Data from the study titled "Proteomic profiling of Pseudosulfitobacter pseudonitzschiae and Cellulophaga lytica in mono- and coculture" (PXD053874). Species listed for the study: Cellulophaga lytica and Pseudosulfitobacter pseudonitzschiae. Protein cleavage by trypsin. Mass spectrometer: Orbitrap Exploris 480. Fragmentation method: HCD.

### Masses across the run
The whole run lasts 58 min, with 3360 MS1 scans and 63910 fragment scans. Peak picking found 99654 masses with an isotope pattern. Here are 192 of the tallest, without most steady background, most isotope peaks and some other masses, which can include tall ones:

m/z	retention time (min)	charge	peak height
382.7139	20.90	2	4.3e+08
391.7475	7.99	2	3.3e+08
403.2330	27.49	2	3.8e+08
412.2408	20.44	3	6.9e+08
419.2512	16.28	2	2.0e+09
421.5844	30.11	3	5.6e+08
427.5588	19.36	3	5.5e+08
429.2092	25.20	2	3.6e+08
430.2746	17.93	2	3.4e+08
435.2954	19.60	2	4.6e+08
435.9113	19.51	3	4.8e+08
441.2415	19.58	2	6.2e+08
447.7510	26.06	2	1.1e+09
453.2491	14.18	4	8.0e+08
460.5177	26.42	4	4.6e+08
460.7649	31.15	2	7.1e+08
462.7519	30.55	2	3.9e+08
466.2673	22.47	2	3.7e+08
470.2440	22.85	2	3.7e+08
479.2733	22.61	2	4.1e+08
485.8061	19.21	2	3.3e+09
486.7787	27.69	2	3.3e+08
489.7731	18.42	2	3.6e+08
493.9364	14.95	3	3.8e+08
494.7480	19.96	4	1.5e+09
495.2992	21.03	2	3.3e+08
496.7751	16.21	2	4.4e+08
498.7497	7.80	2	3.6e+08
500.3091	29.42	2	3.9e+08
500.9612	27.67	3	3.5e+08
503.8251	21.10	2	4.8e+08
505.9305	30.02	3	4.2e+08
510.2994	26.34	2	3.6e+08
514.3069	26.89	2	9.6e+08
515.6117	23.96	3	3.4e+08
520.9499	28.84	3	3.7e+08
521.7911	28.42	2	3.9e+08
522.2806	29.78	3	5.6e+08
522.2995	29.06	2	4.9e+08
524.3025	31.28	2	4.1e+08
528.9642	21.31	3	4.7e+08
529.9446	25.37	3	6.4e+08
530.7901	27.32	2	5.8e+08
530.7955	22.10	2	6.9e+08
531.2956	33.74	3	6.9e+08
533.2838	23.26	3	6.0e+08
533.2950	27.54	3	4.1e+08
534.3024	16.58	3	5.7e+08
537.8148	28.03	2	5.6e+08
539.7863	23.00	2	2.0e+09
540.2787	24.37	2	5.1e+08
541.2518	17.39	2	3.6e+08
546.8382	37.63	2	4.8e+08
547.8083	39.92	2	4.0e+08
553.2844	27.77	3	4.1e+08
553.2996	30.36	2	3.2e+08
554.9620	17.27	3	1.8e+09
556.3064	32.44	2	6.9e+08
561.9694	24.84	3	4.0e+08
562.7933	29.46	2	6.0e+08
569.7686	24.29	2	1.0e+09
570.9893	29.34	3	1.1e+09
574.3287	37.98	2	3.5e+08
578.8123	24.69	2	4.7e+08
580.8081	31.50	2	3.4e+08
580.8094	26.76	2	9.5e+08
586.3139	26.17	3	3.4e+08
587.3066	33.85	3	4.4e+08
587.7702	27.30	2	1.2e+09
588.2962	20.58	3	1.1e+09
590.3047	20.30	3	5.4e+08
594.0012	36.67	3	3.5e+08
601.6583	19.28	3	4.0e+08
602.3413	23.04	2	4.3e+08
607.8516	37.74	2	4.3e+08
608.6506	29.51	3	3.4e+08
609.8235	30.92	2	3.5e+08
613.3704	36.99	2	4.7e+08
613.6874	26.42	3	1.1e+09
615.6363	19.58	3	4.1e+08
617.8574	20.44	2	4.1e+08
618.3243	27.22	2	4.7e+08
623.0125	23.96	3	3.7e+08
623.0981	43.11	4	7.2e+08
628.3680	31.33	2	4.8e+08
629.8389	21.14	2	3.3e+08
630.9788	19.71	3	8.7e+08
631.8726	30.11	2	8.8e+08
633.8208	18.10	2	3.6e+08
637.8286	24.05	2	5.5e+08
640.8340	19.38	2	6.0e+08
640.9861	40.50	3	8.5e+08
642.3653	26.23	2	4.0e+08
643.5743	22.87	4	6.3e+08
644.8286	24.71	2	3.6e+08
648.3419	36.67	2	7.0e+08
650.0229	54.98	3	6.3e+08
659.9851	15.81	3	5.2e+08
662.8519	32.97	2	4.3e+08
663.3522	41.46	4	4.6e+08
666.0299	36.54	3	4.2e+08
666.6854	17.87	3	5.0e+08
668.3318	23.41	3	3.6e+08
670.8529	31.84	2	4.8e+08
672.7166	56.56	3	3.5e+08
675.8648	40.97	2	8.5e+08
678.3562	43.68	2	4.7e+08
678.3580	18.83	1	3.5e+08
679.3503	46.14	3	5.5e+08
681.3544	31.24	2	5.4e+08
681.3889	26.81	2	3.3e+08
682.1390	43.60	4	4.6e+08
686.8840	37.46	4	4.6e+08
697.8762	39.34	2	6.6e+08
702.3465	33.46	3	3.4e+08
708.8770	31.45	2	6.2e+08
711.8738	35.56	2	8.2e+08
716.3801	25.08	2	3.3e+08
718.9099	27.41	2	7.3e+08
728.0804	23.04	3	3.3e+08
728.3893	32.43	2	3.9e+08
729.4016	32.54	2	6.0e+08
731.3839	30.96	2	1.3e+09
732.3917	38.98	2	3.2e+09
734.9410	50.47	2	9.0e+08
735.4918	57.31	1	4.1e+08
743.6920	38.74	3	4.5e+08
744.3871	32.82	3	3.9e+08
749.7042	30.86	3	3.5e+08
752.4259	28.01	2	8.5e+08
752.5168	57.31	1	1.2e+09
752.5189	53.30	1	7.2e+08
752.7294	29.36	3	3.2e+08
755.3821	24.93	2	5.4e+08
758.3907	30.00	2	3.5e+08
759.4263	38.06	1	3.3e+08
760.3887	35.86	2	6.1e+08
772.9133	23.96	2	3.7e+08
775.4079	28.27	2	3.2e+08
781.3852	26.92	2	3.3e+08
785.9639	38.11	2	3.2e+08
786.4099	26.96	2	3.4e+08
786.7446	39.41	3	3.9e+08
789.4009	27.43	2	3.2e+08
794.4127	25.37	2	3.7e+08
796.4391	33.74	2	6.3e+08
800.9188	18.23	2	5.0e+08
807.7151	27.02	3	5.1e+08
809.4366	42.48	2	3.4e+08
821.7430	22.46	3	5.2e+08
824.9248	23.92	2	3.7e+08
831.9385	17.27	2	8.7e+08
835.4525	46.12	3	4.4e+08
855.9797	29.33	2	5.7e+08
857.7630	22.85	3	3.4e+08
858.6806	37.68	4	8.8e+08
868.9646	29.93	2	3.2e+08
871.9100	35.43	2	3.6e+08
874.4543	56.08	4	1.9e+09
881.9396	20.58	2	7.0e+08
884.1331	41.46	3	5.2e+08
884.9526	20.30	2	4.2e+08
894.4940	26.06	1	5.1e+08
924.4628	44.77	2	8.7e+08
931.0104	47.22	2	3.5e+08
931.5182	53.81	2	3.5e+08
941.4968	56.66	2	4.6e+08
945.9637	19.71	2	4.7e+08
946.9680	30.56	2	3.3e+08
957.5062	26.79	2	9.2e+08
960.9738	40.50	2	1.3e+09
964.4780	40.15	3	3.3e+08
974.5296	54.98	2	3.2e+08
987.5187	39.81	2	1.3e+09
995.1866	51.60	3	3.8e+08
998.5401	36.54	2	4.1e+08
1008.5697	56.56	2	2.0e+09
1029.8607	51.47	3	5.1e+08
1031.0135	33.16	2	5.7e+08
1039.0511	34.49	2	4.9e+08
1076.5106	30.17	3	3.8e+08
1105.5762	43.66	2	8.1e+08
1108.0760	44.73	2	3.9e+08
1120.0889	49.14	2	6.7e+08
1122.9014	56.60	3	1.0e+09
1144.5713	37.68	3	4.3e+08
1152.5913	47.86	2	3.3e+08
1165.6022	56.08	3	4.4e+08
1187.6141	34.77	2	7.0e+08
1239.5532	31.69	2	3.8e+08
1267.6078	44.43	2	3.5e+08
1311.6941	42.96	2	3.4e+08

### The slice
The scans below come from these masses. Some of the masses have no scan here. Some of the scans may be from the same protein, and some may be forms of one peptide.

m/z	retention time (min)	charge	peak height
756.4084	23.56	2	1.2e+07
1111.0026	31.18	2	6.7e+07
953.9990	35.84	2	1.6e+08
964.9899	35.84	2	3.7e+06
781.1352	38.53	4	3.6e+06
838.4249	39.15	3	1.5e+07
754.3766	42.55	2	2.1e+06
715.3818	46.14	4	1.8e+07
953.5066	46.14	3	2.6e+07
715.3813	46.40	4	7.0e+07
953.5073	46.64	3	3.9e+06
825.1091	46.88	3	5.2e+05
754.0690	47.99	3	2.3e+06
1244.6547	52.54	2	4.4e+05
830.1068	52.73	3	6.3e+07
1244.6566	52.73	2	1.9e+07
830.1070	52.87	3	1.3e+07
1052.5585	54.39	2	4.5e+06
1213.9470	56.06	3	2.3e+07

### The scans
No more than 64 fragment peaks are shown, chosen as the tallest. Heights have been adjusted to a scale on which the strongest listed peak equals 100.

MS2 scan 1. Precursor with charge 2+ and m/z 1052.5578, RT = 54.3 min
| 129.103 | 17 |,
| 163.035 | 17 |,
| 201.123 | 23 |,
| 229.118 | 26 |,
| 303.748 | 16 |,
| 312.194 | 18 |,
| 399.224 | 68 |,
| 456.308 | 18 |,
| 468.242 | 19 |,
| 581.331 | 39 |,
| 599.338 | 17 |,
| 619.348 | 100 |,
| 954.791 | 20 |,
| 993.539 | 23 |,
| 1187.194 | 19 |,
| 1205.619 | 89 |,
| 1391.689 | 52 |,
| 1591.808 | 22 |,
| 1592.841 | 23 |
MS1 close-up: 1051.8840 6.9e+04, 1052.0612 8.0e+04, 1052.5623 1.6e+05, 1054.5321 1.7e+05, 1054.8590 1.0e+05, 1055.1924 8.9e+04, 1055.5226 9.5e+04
Proposed peptide: DIIGLSLGEPDFNIPDFIK via the M+1 peak
ID confidence: 90%
From: Aminotransferase (Celly_0638, F0RB71)
Peak identities: 129.103 (y1-18), 201.123 (a2), 229.118 (b2), 399.224 (b4), 581.331 (b6-18), 599.338 (b6), 619.348 (y5), 993.539 (y8), 1205.619 (y10), 1391.689 (y12), 1591.808 (y14)

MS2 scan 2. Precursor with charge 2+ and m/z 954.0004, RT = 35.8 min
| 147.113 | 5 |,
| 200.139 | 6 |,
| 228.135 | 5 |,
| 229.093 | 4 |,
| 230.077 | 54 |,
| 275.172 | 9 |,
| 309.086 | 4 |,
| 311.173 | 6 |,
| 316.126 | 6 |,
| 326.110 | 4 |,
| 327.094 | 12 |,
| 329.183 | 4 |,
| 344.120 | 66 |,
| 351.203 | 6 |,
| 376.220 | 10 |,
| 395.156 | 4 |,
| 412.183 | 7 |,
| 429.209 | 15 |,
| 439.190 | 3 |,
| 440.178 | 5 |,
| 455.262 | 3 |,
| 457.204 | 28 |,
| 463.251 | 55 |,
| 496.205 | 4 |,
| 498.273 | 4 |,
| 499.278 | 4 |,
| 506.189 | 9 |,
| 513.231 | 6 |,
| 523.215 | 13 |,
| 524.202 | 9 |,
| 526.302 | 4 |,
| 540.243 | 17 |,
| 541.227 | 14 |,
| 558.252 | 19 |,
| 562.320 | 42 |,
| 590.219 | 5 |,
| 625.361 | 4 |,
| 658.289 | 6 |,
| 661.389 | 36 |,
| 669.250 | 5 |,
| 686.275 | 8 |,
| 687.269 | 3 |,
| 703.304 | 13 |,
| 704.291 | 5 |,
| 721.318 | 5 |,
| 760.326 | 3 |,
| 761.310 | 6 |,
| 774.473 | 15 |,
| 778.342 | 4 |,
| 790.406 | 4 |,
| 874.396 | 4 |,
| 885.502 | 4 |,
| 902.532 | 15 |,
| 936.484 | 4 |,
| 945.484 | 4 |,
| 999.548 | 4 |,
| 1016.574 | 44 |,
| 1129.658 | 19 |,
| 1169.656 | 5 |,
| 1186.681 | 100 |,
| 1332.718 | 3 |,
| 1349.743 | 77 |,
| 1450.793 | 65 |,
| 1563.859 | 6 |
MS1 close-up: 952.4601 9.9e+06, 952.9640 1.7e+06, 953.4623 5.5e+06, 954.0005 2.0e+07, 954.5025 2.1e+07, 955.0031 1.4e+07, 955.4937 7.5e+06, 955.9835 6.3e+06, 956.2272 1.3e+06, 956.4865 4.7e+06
Proposed peptide: DNNLTYGLNQIVVSTGAK
ID confidence: 99%
From: Aminotransferase (Celly_0638, F0RB71)
Peak identities: 147.113 (y1), 200.139 (y2-18), 228.135 (int. NL), 229.093 (int. NN), 230.077 (b2), 275.172 (y3), 311.173 (int. NLT-18), 316.126 (a3), 326.110 (b3-18), 327.094 (b3-17), 329.183 (int. NLT), 344.120 (b3), 376.220 (y4), 429.209 (a4), 439.190 (b4-18), 440.178 (b4-17), 455.262 (int. NQIV), 457.204 (b4), 463.251 (y5), 540.243 (b5-18), 541.227 (b5-17), 558.252 (b5), 562.320 (y6), 661.389 (y7), 703.304 (b6-18), 704.291 (b6-17), 721.318 (b6), 760.326 (b7-18), 761.310 (b7-17), 774.473 (y8), 778.342 (b7), 874.396 (b8-17), 885.502 (y9-17), 902.532 (y9), 945.484 (p-17^2), 999.548 (y10-17), 1016.574 (y10), 1129.658 (y11), 1169.656 (y12-17), 1186.681 (y12), 1332.718 (y13-17), 1349.743 (y13), 1450.793 (y14)

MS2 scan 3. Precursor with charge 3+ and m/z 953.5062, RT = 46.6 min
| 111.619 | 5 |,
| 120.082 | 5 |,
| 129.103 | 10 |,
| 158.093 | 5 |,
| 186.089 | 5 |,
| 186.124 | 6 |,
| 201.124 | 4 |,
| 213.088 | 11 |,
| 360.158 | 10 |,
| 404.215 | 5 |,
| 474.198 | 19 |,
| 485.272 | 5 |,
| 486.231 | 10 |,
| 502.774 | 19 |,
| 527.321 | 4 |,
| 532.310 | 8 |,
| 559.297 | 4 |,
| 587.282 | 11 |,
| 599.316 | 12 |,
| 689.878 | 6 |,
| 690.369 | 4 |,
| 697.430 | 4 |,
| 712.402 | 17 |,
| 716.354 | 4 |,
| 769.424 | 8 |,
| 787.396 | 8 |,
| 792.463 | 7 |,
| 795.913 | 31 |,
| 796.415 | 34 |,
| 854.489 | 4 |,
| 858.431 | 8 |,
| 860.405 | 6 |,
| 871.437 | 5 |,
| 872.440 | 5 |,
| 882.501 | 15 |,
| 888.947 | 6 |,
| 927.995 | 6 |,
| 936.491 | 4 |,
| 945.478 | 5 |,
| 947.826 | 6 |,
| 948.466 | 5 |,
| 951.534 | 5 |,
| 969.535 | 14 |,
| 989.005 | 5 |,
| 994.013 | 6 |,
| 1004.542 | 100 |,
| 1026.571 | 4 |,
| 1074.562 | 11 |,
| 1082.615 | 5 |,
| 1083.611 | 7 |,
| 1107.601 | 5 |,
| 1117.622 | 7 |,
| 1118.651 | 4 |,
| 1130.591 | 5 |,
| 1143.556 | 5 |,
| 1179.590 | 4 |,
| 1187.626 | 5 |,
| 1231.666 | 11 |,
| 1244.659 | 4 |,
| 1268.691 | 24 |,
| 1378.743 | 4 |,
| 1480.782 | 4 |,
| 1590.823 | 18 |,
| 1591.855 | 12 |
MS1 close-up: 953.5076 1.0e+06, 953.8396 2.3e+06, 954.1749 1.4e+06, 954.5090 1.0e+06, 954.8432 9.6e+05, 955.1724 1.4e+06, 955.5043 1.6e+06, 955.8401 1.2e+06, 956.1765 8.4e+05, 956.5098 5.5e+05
Proposed peptide: NAGKDIIGLSLGEPDFNIPDFIKDAAK
ID confidence: 99%
From: Aminotransferase (Celly_0638, F0RB71)
Peak identities: 120.082 (F immonium), 129.103 (y1-18), 158.093 (a2), 186.089 (b2), 186.124 (int. GK), 201.124 (y2-17), 213.088 (int. PD), 360.158 (int. PDF), 404.215 (y4), 474.198 (int. PDFN), 485.272 (b10^2), 486.231 (b5), 502.774 (y9^2), 532.310 (y5), 587.282 (int. PDFNI), 599.316 (b6), 689.878 (y12^2), 712.402 (b7), 769.424 (b8), 787.396 (y14-17^2), 792.463 (y7), 795.913 (y14^2), 796.415 (y14^2 isotope), 871.437 (b17^2), 882.501 (b9), 888.947 (y16^2), 927.995 (b18^2), 936.491 (y17-18^2), 945.478 (y17^2), 947.826 (p-17^3), 951.534 (b10-18), 969.535 (b10), 989.005 (y18^2), 1004.542 (y9), 1082.615 (b11), 1117.622 (y10), 1130.591 (y21^2), 1231.666 (y11), 1244.659 (y23^2), 1268.691 (b13), 1378.743 (y12), 1480.782 (b15), 1590.823 (y14)

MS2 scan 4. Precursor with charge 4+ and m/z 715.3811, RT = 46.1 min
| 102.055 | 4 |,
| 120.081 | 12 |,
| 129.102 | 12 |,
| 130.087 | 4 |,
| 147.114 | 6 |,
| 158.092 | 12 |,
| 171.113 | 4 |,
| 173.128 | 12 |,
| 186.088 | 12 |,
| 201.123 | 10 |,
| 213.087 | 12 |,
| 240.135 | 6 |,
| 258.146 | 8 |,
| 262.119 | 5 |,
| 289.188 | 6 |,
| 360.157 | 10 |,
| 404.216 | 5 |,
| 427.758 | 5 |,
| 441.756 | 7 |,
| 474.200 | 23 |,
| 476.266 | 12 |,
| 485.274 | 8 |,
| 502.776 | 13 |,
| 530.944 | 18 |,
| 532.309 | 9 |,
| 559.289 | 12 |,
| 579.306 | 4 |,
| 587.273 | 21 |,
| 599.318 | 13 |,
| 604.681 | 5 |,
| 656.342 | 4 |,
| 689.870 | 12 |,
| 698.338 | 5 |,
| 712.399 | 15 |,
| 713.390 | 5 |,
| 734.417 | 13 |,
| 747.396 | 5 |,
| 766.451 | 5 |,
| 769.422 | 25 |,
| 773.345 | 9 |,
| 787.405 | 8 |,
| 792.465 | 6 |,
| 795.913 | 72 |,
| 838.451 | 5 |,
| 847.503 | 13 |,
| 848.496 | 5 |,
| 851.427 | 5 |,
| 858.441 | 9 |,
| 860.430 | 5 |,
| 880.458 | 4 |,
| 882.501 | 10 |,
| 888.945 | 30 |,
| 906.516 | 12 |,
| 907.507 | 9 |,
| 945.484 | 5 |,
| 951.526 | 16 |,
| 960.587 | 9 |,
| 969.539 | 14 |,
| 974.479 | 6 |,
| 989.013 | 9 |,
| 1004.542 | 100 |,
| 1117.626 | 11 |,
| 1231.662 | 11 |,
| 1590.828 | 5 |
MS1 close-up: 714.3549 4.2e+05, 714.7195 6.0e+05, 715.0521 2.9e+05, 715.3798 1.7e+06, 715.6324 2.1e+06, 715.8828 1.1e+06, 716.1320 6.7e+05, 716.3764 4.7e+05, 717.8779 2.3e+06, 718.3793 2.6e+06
Same neutral mass as scan 3, at another charge. The peaks in common include scan 3's y10, y11, y12^2, y14, y14^2, y16^2, y17^2 and y18^2.
Proposed peptide: NAGKDIIGLSLGEPDFNIPDFIKDAAK
ID confidence: 99%
From: Aminotransferase (Celly_0638, F0RB71)
Peak identities: 102.055 (E immonium), 120.081 (F immonium), 129.102 (y1-18), 130.087 (y1-17), 147.114 (y1), 158.092 (a2), 171.113 (int. IG), 186.088 (b2), 201.123 (y2-17), 213.087 (int. PD), 258.146 (y5-17^2), 262.119 (int. FN), 289.188 (y3), 360.157 (int. PDF), 404.216 (y4), 441.756 (b9^2), 474.200 (int. PDFN), 476.266 (b10-18^2), 485.274 (b10^2), 502.776 (y9^2), 530.944 (y14^3), 532.309 (y5), 599.318 (b6), 689.870 (y12^2), 712.399 (b7), 747.396 (y13^2), 769.422 (b8), 787.405 (y14-17^2), 792.465 (y7), 795.913 (y14^2), 851.427 (y15-18^2), 860.430 (y15^2), 882.501 (b9), 888.945 (y16^2), 945.484 (y17^2), 951.526 (b10-18), 969.539 (b10), 989.013 (y18^2), 1004.542 (y9), 1117.626 (y10), 1231.662 (y11), 1590.828 (y14)

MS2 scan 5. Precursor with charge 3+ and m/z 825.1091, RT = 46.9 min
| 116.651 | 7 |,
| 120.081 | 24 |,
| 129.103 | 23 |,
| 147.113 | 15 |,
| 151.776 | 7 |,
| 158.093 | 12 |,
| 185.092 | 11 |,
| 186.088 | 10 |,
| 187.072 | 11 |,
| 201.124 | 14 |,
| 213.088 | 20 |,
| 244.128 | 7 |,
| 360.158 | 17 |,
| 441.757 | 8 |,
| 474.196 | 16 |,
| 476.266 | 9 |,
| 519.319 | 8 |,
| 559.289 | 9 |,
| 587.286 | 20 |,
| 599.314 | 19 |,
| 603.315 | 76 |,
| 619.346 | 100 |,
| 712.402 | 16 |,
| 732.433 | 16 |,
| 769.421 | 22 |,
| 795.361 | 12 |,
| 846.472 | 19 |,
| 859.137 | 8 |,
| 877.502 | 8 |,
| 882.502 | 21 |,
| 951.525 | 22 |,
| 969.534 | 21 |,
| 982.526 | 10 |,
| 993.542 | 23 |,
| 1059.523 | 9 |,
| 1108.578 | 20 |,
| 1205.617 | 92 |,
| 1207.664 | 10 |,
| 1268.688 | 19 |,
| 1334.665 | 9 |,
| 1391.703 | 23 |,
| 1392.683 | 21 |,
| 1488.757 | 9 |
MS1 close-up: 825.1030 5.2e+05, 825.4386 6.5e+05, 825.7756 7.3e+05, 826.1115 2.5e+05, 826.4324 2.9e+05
Against scan 4, the neutral mass is about 385.19 Da lighter. The peaks in common include scan 4's b2, b6, b7, b8, b9, b9^2, b10 and y1. Moved by the same mass, divided by the ion's charge: scan 4's y9 to 619.346 (y5 here), y10 to 732.433 (y6 here), y11 to 846.472 (y7 here), y14 to 1205.617 (y10 here), y14^2 to 603.315 (y10^2 here).
Proposed peptide: NAGKDIIGLSLGEPDFNIPDFIK
ID confidence: 99%
From: Aminotransferase (Celly_0638, F0RB71)
Peak identities: 120.081 (F immonium), 129.103 (y1-18), 147.113 (y1), 158.093 (a2), 185.092 (int. PD-28), 186.088 (b2), 187.072 (int. GE), 201.124 (int. LS), 213.088 (int. PD), 244.128 (int. KD), 360.158 (int. PDF), 441.757 (b9^2), 474.196 (int. PDFN), 476.266 (b10-18^2), 587.286 (int. PDFNI), 599.314 (b6), 603.315 (y10^2), 619.346 (y5), 712.402 (b7), 732.433 (y6), 769.421 (b8), 846.472 (y7), 882.502 (b9), 951.525 (b10-18), 969.534 (b10), 993.542 (y8), 1108.578 (y9), 1205.617 (y10), 1268.688 (b13), 1334.665 (y11), 1391.703 (y12)

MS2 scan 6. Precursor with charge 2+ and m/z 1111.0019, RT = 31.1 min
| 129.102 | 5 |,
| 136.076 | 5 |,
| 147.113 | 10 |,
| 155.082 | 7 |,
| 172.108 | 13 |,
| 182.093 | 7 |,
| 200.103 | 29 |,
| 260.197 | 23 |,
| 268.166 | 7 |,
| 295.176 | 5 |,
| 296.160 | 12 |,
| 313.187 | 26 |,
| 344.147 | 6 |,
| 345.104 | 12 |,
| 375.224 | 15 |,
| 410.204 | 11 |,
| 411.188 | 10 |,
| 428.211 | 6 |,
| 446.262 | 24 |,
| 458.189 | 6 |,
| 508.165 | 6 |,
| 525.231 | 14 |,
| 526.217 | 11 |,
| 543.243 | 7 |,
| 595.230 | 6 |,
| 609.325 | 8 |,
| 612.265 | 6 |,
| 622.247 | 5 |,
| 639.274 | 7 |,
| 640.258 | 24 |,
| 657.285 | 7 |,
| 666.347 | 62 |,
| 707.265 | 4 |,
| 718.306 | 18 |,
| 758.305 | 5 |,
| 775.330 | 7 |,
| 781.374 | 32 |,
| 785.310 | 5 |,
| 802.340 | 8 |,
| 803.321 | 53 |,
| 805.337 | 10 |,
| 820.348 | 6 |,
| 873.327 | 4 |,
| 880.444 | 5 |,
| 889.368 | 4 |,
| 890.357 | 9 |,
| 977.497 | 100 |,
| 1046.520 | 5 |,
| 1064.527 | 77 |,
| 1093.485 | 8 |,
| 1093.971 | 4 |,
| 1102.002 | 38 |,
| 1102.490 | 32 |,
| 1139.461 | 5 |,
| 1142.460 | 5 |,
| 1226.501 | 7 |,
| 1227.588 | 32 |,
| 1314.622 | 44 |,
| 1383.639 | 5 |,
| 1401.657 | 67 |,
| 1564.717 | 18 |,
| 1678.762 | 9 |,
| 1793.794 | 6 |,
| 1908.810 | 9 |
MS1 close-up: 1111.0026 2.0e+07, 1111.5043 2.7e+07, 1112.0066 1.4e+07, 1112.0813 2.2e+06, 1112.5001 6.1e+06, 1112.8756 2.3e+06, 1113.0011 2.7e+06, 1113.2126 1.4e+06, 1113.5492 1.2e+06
Proposed peptide: QAIDDNYSSYSPVDGYADLK
ID confidence: 99%
From: Aminotransferase (Celly_0638, F0RB71)
Peak identities: 129.102 (y1-18), 136.076 (Y immonium), 147.113 (y1), 172.108 (a2), 182.093 (b2-18), 200.103 (b2), 260.197 (y2), 295.176 (b3-18), 296.160 (b3-17), 313.187 (b3), 344.147 (int. IDD), 345.104 (int. DDN), 375.224 (y3), 410.204 (b4-18), 411.188 (b4-17), 428.211 (b4), 446.262 (y4), 458.189 (int. IDDN), 508.165 (int. DDNY), 525.231 (b5-18), 526.217 (b5-17), 543.243 (b5), 609.325 (y5), 639.274 (b6-18), 640.258 (b6-17), 657.285 (b6), 666.347 (y6), 781.374 (y7), 802.340 (b7-18), 803.321 (b7-17), 820.348 (b7), 880.444 (y8), 889.368 (b8-18), 890.357 (b8-17), 977.497 (y9), 1046.520 (y10-18), 1064.527 (y10), 1102.002 (p-18^2), 1102.490 (p-17^2), 1139.461 (b10-18), 1226.501 (b11-18), 1227.588 (y11), 1314.622 (y12), 1383.639 (y13-18), 1401.657 (y13), 1564.717 (y14), 1678.762 (y15), 1793.794 (y16), 1908.810 (y17)

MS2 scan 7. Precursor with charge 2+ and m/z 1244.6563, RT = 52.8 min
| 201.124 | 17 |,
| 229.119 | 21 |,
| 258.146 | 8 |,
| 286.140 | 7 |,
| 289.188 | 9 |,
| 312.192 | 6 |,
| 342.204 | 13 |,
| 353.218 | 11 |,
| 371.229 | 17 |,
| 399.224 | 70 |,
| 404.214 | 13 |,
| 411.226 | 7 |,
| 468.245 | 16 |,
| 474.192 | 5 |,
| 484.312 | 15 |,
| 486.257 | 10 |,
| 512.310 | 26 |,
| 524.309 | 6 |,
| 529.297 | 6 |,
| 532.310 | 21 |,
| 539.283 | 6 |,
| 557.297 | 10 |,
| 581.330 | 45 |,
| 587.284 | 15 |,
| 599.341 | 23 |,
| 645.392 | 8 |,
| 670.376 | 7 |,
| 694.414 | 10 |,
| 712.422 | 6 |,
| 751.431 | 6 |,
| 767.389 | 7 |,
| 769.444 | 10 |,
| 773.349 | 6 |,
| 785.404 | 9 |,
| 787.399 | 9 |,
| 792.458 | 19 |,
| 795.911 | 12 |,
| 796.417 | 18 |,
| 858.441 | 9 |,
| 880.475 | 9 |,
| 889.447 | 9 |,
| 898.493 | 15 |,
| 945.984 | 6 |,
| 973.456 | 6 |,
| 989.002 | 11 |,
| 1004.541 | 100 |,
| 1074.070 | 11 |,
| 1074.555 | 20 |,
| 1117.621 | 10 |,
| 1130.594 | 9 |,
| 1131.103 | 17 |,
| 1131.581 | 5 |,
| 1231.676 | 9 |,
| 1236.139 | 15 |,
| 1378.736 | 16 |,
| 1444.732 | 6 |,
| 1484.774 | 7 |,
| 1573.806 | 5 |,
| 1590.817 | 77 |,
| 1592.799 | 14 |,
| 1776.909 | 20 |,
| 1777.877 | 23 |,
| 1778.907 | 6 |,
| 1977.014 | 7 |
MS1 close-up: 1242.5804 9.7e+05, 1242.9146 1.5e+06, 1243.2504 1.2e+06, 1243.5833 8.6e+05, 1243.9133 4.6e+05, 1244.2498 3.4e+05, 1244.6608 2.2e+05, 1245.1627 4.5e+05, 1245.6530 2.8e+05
Compared with scan 4, this peptide measures about 370.20 Da lighter. Shared peaks include scan 4's y5, y7, y9, y10, y11, y14, y14^2 and y18^2. Shifted by that mass: scan 4's b6 to 229.119 (b2 here), b7 to 342.204 (b3 here), b8 to 399.224 (b4 here), b9 to 512.310 (b5 here), b10 to 599.341 (b6 here).
Proposed peptide: DIIGLSLGEPDFNIPDFIKDAAK
ID confidence: 99%
From: Aminotransferase (Celly_0638, F0RB71)
Peak identities: 201.124 (a2), 229.119 (b2), 258.146 (int. GLS), 289.188 (y3), 342.204 (b3), 371.229 (a4), 399.224 (b4), 404.214 (y4), 484.312 (a5), 512.310 (b5), 532.310 (y5), 581.330 (b6-18), 587.284 (int. PDFNI), 599.341 (b6), 645.392 (y6), 694.414 (b7-18), 712.422 (b7), 751.431 (b8-18), 769.444 (b8), 787.399 (y14-17^2), 792.458 (y7), 795.911 (y14^2), 796.417 (y14^2 isotope), 880.475 (b9-18), 898.493 (b9), 989.002 (y18^2), 1004.541 (y9), 1074.070 (y20^2), 1117.621 (y10), 1130.594 (y21^2), 1131.103 (y21^2 isotope), 1231.676 (y11), 1236.139 (p-17^2), 1378.736 (y12), 1484.774 (b14), 1573.806 (y14-17), 1590.817 (y14), 1776.909 (y16), 1977.014 (y18)

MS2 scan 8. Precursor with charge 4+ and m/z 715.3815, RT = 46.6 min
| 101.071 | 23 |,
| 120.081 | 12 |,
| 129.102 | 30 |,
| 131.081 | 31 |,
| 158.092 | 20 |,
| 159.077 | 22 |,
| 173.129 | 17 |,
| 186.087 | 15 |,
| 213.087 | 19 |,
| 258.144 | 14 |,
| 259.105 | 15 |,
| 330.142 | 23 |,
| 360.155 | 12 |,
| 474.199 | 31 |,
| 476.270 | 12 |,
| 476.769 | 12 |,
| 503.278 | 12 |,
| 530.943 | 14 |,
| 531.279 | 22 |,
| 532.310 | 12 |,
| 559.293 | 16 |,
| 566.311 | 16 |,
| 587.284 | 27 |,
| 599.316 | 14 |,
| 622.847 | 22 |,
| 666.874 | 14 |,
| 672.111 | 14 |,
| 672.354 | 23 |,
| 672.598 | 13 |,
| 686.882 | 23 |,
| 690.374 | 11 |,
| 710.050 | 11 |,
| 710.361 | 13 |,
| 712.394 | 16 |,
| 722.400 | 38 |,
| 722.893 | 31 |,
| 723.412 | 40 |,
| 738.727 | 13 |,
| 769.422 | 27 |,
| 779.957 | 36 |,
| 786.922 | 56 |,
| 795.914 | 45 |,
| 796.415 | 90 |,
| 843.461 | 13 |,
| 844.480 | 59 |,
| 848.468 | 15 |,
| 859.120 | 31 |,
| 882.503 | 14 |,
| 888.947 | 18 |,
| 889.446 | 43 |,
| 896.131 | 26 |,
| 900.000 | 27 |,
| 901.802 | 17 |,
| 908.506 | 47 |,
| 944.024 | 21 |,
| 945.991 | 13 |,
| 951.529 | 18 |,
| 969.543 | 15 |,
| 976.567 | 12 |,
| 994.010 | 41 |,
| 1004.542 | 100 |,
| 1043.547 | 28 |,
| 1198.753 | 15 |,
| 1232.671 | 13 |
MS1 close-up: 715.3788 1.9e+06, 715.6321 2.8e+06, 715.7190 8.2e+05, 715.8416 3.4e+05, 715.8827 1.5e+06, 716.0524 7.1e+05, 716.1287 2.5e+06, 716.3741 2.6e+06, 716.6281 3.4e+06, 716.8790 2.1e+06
Same neutral mass as scan 3, at another charge and at about the same time. Shared peaks include that scan's b7, b8, b9, b10, y5, y9, y14^2 and y16^2.
Proposed peptide: NAGKDIIGLSLGEPDFNIPDFIKDAAK
ID confidence: 90%
From: Aminotransferase (Celly_0638, F0RB71)
Peak identities: 120.081 (F immonium), 129.102 (y1-18), 158.092 (a2), 186.087 (b2), 258.144 (y5-17^2), 360.155 (int. PDF), 474.199 (int. PDFN), 476.270 (b10-18^2), 476.769 (b10-18^2 isotope), 530.943 (y14^3), 531.279 (y14^3 isotope), 532.310 (y5), 587.284 (int. PDFNI), 599.316 (b6), 712.394 (b7), 769.422 (b8), 795.914 (y14^2), 882.503 (b9), 888.947 (y16^2), 951.529 (b10-18), 969.543 (b10), 1004.542 (y9)

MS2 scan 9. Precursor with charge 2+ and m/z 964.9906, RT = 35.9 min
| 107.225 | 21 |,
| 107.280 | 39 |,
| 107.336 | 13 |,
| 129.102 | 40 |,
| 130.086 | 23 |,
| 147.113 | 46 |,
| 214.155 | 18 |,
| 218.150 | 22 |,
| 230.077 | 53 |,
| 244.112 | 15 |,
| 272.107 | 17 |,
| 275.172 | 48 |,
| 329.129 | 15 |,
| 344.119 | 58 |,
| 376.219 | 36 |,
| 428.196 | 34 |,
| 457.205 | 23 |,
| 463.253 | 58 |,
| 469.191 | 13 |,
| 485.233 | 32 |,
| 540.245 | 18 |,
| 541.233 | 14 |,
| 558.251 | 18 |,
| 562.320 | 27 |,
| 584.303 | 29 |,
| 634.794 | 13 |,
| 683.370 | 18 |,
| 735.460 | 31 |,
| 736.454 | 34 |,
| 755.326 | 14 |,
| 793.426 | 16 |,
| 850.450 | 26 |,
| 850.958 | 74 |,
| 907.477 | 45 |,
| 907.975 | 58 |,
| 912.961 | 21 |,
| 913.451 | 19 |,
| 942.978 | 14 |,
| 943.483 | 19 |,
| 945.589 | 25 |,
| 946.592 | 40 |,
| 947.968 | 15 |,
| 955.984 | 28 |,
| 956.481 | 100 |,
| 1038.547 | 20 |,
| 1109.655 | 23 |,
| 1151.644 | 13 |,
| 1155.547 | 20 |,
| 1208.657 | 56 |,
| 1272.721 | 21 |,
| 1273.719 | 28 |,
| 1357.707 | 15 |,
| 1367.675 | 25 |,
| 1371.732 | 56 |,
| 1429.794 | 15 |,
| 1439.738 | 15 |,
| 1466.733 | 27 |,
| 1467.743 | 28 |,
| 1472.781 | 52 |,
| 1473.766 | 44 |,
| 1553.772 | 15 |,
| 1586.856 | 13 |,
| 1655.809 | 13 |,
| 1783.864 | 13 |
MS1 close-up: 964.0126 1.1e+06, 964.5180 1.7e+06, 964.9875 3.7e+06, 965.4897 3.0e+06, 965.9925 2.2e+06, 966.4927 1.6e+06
Proposed peptide: unassigned

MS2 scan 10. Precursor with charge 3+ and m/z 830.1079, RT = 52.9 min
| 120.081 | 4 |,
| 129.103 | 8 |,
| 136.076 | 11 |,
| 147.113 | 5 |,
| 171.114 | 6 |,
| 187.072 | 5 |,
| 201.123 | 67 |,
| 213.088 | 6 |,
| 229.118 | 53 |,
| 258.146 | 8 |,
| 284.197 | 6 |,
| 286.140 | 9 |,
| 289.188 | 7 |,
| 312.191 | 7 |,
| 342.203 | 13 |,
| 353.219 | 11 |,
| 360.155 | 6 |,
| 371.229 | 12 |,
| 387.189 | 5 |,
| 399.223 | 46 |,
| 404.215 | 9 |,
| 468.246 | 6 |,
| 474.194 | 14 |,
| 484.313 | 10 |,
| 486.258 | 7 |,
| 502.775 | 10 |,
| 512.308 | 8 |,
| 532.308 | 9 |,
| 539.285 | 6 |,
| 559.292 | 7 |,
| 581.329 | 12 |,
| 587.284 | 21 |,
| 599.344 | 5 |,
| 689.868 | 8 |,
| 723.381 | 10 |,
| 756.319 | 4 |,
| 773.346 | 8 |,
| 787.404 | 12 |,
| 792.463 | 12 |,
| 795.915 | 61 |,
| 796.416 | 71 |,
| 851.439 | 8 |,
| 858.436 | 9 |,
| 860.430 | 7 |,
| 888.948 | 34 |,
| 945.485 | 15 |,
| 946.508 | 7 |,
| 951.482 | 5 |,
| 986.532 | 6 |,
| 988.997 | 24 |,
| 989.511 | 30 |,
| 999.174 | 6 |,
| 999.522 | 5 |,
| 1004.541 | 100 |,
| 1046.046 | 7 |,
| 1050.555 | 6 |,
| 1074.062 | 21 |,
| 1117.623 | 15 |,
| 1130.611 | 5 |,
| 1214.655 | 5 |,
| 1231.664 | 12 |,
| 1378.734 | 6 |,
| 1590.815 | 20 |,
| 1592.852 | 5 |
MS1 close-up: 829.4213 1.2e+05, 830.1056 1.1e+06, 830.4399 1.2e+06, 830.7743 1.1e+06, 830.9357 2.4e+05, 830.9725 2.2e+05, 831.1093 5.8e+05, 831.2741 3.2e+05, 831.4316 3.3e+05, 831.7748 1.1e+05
The same neutral mass as scan 7, at another charge and at about the same time. The peaks in common include that scan's y10, y11, y12, y14, y14^2, y18^2, y20^2 and y21^2.
Proposed peptide: DIIGLSLGEPDFNIPDFIKDAAK
ID confidence: 99%
From: Aminotransferase (Celly_0638, F0RB71)
Peak identities: 120.081 (F immonium), 129.103 (y1-18), 147.113 (y1), 171.114 (int. IG), 187.072 (int. GE), 201.123 (a2), 213.088 (int. PD), 229.118 (b2), 258.146 (y5-17^2), 284.197 (int. IIG), 289.188 (y3), 342.203 (b3), 360.155 (int. PDF), 371.229 (a4), 387.189 (y4-17), 399.223 (b4), 404.215 (y4), 484.313 (a5), 502.775 (y9^2), 512.308 (b5), 532.308 (y5), 581.329 (b6-18), 587.284 (int. PDFNI), 599.344 (b6), 689.868 (y12^2), 787.404 (y14-17^2), 792.463 (y7), 795.915 (y14^2), 796.416 (y14^2 isotope), 851.439 (y15-18^2), 860.430 (y15^2), 888.948 (y16^2), 945.485 (y17^2), 986.532 (y9-18), 988.997 (y18^2), 1004.541 (y9), 1074.062 (y20^2), 1117.623 (y10), 1130.611 (y21^2), 1214.655 (y11-17), 1231.664 (y11), 1378.734 (y12), 1590.815 (y14)

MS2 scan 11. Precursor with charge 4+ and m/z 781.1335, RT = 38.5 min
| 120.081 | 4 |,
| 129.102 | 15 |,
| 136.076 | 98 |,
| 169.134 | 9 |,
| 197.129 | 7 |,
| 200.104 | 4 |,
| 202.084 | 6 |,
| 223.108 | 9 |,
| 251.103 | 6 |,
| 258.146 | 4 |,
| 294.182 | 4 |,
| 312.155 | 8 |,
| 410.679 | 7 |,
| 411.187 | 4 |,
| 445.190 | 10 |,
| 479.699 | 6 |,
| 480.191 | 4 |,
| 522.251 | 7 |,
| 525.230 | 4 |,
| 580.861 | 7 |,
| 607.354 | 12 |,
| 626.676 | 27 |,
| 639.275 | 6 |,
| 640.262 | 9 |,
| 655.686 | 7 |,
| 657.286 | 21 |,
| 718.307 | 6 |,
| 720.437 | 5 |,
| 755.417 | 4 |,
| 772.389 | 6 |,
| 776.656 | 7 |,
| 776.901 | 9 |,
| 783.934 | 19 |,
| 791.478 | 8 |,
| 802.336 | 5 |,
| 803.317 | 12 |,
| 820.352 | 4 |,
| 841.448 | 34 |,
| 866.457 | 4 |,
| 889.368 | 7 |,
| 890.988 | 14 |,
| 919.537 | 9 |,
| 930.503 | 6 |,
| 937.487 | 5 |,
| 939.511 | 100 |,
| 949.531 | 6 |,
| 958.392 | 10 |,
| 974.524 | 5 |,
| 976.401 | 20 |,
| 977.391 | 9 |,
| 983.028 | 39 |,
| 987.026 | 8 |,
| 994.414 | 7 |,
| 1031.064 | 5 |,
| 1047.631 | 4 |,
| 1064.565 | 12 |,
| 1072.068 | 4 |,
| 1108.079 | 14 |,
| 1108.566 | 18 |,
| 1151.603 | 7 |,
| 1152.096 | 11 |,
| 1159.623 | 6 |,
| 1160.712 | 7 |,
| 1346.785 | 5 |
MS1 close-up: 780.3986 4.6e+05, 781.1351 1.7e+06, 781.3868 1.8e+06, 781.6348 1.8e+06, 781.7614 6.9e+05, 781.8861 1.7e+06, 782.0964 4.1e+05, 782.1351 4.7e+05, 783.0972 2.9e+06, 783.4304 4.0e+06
Against scan 6, the neutral mass is about 900.52 Da heavier. Shared peaks include that scan's b2, b6 and b7. Moved by the same mass: scan 6's y1 to 1047.631 (y9 here), y2 to 1160.712 (y10 here), y4 to 1346.785 (y12 here).
Proposed peptide: QAIDDNYSSYSPVDGYADLKQAIANKFK
ID confidence: 99%
From: Aminotransferase (Celly_0638, F0RB71)
Peak identities: 120.081 (F immonium), 129.102 (y1-18), 136.076 (Y immonium), 169.134 (int. PV-28), 197.129 (int. PV), 200.104 (b2), 223.108 (int. YS-28), 251.103 (int. YS), 294.182 (y2), 312.155 (int. PVD), 411.187 (b4-17), 525.230 (b5-18), 580.861 (y10^2), 607.354 (y5), 626.676 (y17^3), 639.275 (b6-18), 640.262 (b6-17), 655.686 (y18^3), 657.286 (b6), 720.437 (y6), 755.417 (y13^2), 783.934 (y14^2), 791.478 (y7), 802.336 (b7-18), 803.317 (b7-17), 820.352 (b7), 841.448 (y15^2), 889.368 (b8-18), 890.988 (y16^2), 919.537 (y8), 930.503 (y17-18^2), 939.511 (y17^2), 974.524 (y18-17^2), 976.401 (b9-18), 977.391 (b9-17), 983.028 (y18^2), 994.414 (b9), 1047.631 (y9), 1064.565 (y19^2), 1108.079 (y20^2), 1151.603 (y21^2), 1152.096 (y21^2 isotope), 1160.712 (y10), 1346.785 (y12)

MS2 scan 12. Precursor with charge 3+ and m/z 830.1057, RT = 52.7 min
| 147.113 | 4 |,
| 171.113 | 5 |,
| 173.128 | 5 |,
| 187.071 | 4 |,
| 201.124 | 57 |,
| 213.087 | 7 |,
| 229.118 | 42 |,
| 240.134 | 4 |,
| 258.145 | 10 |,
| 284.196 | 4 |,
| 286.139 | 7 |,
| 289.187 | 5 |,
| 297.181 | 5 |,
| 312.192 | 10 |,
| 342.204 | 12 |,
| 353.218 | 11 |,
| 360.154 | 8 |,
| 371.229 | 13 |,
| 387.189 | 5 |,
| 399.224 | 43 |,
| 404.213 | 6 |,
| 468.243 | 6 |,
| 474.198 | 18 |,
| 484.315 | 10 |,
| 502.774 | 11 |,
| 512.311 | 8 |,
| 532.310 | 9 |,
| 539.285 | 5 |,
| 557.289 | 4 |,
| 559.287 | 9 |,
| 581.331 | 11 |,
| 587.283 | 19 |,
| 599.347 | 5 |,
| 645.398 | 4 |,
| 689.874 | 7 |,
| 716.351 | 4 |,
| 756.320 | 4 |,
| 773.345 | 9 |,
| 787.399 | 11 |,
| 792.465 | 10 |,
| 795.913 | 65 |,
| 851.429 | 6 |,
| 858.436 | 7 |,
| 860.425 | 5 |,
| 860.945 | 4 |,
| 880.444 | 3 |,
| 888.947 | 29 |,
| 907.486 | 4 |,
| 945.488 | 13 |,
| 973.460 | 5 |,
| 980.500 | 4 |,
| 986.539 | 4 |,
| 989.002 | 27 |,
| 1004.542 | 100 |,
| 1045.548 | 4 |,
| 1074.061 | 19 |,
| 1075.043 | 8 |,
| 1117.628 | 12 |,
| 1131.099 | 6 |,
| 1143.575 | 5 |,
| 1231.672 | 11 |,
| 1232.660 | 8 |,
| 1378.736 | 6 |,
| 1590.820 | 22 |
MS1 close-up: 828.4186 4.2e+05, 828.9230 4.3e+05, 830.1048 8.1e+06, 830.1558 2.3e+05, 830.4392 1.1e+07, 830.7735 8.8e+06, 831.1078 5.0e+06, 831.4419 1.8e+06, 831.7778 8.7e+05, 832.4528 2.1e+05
The same neutral mass as scan 7, at another charge and at about the same time. The peaks in common include that scan's y9, y10, y11, y12, y14, y14^2, y18^2 and y20^2.
Proposed peptide: DIIGLSLGEPDFNIPDFIKDAAK
ID confidence: 99%
From: Aminotransferase (Celly_0638, F0RB71)
Peak identities: 147.113 (y1), 171.113 (int. IG), 187.071 (int. GE), 201.124 (a2), 213.087 (int. PD), 229.118 (b2), 258.145 (y5-17^2), 284.196 (int. IIG), 289.187 (y3), 342.204 (b3), 360.154 (int. PDF), 371.229 (a4), 387.189 (y4-17), 399.224 (b4), 404.213 (y4), 474.198 (int. PDFN), 484.315 (a5), 502.774 (y9^2), 512.311 (b5), 532.310 (y5), 581.331 (b6-18), 587.283 (int. PDFNI), 599.347 (b6), 645.398 (y6), 689.874 (y12^2), 787.399 (y14-17^2), 792.465 (y7), 795.913 (y14^2), 851.429 (y15-18^2), 860.425 (y15^2), 888.947 (y16^2), 907.486 (y8), 945.488 (y17^2), 980.500 (y18-17^2), 986.539 (y9-18), 989.002 (y18^2), 1004.542 (y9), 1045.548 (y19^2), 1074.061 (y20^2), 1117.628 (y10), 1231.672 (y11), 1378.736 (y12), 1590.820 (y14)

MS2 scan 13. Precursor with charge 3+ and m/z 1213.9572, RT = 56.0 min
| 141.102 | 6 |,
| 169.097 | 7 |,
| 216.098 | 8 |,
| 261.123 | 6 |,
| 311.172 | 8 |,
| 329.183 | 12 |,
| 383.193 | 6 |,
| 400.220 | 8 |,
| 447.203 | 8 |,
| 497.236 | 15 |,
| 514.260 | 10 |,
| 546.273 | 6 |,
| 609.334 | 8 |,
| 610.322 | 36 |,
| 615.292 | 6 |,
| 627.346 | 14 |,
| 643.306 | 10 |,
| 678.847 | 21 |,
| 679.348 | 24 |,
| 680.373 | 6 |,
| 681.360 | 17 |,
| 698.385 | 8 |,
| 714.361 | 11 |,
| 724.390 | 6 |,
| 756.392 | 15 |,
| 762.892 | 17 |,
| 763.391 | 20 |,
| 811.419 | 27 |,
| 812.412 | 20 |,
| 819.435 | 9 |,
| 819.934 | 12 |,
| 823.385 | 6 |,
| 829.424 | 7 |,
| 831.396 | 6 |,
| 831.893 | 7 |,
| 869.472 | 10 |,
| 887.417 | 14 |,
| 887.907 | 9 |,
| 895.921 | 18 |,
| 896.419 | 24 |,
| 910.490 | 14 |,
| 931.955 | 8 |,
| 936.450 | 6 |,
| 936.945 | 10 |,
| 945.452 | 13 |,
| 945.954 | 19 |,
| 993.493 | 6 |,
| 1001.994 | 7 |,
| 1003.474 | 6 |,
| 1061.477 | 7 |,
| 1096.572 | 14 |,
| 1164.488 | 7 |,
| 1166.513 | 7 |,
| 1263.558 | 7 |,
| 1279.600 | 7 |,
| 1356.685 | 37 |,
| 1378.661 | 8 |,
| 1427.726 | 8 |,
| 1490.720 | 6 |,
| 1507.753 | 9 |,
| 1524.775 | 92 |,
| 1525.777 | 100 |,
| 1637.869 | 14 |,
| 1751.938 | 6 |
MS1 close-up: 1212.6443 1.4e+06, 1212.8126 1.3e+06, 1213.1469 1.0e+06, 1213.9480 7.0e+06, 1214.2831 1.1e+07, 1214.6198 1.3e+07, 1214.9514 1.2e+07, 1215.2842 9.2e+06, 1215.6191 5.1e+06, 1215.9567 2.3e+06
Proposed peptide: QSLANIAMC[+71.0371]MLNKGDEVILPAPYWVSYSDIVK
ID confidence: 90%
From: Aminotransferase (Celly_0638, F0RB71)
Peak identities: 141.102 (int. PA-28), 169.097 (int. PA), 216.098 (b2), 261.123 (int. PY), 311.172 (b3-18), 329.183 (b3), 383.193 (b4-17), 400.220 (b4), 447.203 (int. PYW), 497.236 (b5-17), 514.260 (b5), 546.273 (int. PYWV), 609.334 (b6-18), 610.322 (b6-17), 615.292 (int. PAPYW), 627.346 (b6), 678.847 (y11^2), 679.348 (y11^2 isotope), 680.373 (b7-18), 681.360 (b7-17), 698.385 (b7), 714.361 (y12^2), 724.390 (y6), 762.892 (y13^2), 763.391 (y13^2 isotope), 811.419 (y7), 819.435 (y14^2), 819.934 (y14^2 isotope), 829.424 (b8), 831.396 (b15^2), 831.893 (b15^2 isotope), 895.921 (b16^2), 896.419 (b16^2 isotope), 910.490 (y8), 936.450 (b17-18^2), 936.945 (b17-17^2), 945.452 (b17^2), 945.954 (b17^2 isotope), 1001.994 (b18^2), 1003.474 (b9), 1096.572 (y9), 1356.685 (y11), 1427.726 (y12), 1507.753 (y13-17), 1524.775 (y13), 1525.777 (y13 isotope), 1637.869 (y14)

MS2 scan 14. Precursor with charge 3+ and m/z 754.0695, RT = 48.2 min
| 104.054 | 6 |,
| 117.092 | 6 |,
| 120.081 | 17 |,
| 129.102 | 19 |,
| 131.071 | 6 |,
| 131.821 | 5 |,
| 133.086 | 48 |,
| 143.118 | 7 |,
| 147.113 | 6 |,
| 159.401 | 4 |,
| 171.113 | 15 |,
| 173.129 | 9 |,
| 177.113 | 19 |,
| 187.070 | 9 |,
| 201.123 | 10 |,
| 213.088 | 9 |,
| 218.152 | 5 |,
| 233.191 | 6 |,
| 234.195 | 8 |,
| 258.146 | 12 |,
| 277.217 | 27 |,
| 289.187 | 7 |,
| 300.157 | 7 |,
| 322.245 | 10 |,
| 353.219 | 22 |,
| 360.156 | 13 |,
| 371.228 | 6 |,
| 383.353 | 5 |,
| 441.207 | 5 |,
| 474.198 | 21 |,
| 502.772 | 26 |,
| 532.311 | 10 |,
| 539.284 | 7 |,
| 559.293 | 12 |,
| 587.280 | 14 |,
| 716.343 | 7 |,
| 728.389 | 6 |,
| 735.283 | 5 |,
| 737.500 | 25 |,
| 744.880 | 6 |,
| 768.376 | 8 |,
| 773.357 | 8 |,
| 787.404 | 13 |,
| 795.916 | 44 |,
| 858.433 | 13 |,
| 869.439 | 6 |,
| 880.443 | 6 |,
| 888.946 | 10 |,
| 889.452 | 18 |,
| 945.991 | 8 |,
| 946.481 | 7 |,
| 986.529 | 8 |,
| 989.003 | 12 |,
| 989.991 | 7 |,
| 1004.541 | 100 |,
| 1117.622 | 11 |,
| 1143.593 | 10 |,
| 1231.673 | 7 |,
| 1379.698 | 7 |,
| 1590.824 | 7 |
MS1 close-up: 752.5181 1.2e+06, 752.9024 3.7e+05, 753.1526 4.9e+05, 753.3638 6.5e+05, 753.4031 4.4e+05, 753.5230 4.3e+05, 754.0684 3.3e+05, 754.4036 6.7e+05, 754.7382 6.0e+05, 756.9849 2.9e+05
Relative to scan 12, the neutral mass is about 228.11 Da lighter. Shared peaks include that scan's y9, y9^2, y10, y11, y14, y14^2, y16^2 and y18^2. Shifted by that mass: that scan's b4 to 171.113 (b2 here), b6 to 371.228 (b4 here).
Proposed peptide: IGLSLGEPDFNIPDFIKDAAK
ID confidence: 99%
From: Aminotransferase (Celly_0638, F0RB71)
Peak identities: 120.081 (F immonium), 129.102 (y1-18), 143.118 (a2), 147.113 (y1), 171.113 (b2), 187.070 (int. GE), 201.123 (y2-17), 213.088 (int. PD), 218.152 (y2), 258.146 (y5-17^2), 289.187 (y3), 300.157 (int. LGE), 353.219 (b4-18), 360.156 (int. PDF), 371.228 (b4), 474.198 (int. PDFN), 502.772 (y9^2), 532.311 (y5), 587.280 (int. PDFNI), 787.404 (y14-17^2), 795.916 (y14^2), 880.443 (y16-17^2), 888.946 (y16^2), 889.452 (y16^2 isotope), 986.529 (y9-18), 989.003 (y18^2), 1004.541 (y9), 1117.622 (y10), 1231.673 (y11), 1590.824 (y14)

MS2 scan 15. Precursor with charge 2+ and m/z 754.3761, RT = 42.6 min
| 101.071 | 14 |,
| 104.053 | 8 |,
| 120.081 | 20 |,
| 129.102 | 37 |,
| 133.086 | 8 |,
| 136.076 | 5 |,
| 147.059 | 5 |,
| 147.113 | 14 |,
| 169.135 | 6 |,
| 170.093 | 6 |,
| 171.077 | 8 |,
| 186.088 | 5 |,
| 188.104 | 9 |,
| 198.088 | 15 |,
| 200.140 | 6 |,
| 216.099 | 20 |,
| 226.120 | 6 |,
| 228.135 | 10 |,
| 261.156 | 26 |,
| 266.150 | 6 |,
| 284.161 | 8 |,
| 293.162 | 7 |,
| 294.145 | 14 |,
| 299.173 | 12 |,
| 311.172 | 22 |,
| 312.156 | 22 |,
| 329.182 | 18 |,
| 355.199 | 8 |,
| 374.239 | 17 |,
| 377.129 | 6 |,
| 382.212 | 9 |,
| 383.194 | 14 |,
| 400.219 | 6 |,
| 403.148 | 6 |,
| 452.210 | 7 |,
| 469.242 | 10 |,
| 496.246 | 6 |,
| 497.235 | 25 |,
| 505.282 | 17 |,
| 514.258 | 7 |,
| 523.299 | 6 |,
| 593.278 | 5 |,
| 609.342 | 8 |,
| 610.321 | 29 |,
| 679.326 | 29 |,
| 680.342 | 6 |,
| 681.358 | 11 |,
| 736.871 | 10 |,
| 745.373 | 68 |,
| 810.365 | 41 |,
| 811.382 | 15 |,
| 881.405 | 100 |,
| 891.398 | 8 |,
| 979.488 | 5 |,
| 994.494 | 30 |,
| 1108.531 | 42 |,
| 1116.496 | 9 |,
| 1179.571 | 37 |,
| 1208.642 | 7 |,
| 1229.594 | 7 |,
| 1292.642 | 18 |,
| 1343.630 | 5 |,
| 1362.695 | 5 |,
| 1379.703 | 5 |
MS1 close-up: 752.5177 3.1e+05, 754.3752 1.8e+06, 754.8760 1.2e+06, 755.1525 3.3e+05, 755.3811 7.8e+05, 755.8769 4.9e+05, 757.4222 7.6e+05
Against scan 13, the neutral mass is about 2132.11 Da lighter. The peaks in common include that scan's b2, b3, b4 and b5.
Proposed peptide: QSLANIAMC[+71.0371]MLNK
ID confidence: 90%
From: Aminotransferase (Celly_0638, F0RB71)
Peak identities: 101.071 (a1), 104.053 (M immonium), 129.102 (y1-18), 147.113 (y1), 186.088 (int. AN), 188.104 (a2), 198.088 (b2-18), 200.140 (int. NI-28), 216.099 (b2), 228.135 (int. NI), 261.156 (y2), 299.173 (int. LAN), 311.172 (b3-18), 312.156 (b3-17), 329.182 (b3), 374.239 (y3), 377.129 (int. AMC[+71.0371]), 382.212 (b4-18), 383.194 (b4-17), 400.219 (b4), 496.246 (b5-18), 497.235 (b5-17), 505.282 (y4), 514.258 (b5), 609.342 (b6-18), 610.321 (b6-17), 679.326 (y5), 681.358 (b7-17), 745.373 (p-18^2), 810.365 (y6), 881.405 (y7), 994.494 (y8), 1108.531 (y9), 1116.496 (b10-18), 1179.571 (y10), 1229.594 (b11-18), 1292.642 (y11), 1343.630 (b12-18), 1379.703 (y12)

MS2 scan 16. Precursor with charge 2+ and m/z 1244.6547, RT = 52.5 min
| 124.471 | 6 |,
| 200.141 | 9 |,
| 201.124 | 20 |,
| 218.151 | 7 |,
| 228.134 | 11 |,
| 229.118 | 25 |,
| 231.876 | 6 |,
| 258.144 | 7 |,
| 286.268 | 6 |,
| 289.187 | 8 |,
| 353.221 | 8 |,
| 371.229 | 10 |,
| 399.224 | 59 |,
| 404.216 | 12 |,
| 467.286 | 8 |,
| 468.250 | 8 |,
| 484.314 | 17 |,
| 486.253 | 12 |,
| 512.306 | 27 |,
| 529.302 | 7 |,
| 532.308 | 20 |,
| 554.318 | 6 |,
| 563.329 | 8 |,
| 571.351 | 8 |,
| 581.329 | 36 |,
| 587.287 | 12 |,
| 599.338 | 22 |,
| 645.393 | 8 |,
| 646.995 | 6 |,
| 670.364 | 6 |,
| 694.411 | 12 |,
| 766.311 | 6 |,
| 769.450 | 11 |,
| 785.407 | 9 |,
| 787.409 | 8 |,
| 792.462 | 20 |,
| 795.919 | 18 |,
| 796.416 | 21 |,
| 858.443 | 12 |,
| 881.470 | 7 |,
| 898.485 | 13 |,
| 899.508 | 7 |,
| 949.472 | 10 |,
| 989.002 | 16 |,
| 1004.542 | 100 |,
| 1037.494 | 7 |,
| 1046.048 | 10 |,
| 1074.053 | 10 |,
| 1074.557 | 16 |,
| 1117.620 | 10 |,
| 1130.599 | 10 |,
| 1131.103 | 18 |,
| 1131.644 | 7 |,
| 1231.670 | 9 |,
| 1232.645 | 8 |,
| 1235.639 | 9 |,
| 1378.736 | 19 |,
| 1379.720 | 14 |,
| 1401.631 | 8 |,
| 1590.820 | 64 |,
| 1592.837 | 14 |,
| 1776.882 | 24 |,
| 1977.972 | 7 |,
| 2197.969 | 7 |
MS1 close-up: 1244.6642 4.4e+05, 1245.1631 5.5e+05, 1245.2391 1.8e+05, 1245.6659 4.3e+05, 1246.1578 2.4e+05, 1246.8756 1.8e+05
The same neutral mass as scan 12, in a different charge state and at about the same time. Shared peaks include that scan's y9, y10, y11, y12, y14, y14^2, y18^2 and y20^2.
Proposed peptide: DIIGLSLGEPDFNIPDFIKDAAK
ID confidence: 99%
From: Aminotransferase (Celly_0638, F0RB71)
Peak identities: 200.141 (y2-18), 201.124 (a2), 218.151 (y2), 228.134 (int. NI), 229.118 (b2), 258.144 (int. GLS), 289.187 (y3), 371.229 (a4), 399.224 (b4), 404.216 (y4), 484.314 (a5), 512.306 (b5), 532.308 (y5), 581.329 (b6-18), 587.287 (int. PDFNI), 599.338 (b6), 645.393 (y6), 694.411 (b7-18), 769.450 (b8), 792.462 (y7), 795.919 (y14^2), 796.416 (y14^2 isotope), 898.485 (b9), 989.002 (y18^2), 1004.542 (y9), 1074.053 (y20^2), 1074.557 (y20^2 isotope), 1117.620 (y10), 1130.599 (y21^2), 1131.103 (y21^2 isotope), 1231.670 (y11), 1235.639 (p-18^2), 1378.736 (y12), 1590.820 (y14), 1776.882 (y16)

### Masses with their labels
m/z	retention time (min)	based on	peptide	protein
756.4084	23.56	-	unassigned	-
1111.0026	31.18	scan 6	QAIDDNYSSYSPVDGYADLK	Aminotransferase (F0RB71)
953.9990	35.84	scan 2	DNNLTYGLNQIVVSTGAK	Aminotransferase (F0RB71)
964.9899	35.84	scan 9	unassigned	-
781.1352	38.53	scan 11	QAIDDNYSSYSPVDGYADLKQAIANKFK	Aminotransferase (F0RB71)
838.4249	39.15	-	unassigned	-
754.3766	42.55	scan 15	QSLANIAMC[+71.0371]MLNK	Aminotransferase (F0RB71)
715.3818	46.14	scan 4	NAGKDIIGLSLGEPDFNIPDFIKDAAK	Aminotransferase (F0RB71)
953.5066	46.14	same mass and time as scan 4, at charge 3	NAGKDIIGLSLGEPDFNIPDFIKDAAK	Aminotransferase (F0RB71)
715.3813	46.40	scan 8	NAGKDIIGLSLGEPDFNIPDFIKDAAK	Aminotransferase (F0RB71)
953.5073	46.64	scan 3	NAGKDIIGLSLGEPDFNIPDFIKDAAK	Aminotransferase (F0RB71)
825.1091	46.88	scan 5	NAGKDIIGLSLGEPDFNIPDFIK	Aminotransferase (F0RB71)
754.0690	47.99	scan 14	IGLSLGEPDFNIPDFIKDAAK	Aminotransferase (F0RB71)
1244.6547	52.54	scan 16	DIIGLSLGEPDFNIPDFIKDAAK	Aminotransferase (F0RB71)
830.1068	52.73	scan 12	DIIGLSLGEPDFNIPDFIKDAAK	Aminotransferase (F0RB71)
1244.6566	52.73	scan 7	DIIGLSLGEPDFNIPDFIKDAAK	Aminotransferase (F0RB71)
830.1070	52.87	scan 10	DIIGLSLGEPDFNIPDFIKDAAK	Aminotransferase (F0RB71)
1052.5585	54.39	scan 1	DIIGLSLGEPDFNIPDFIK via the M+1 peak	Aminotransferase (F0RB71)
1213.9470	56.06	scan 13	QSLANIAMC[+71.0371]MLNKGDEVILPAPYWVSYSDIVK	Aminotransferase (F0RB71)

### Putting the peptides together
- Scans 1, 2, 3, 4, 5, 6, 7, 8, 10, 11, 12, 13, 14, 15 and 16: 10 peptides of Aminotransferase (Celly_0638, F0RB71). These scans cover residues 29-83 and 85-134 of its 394 residues.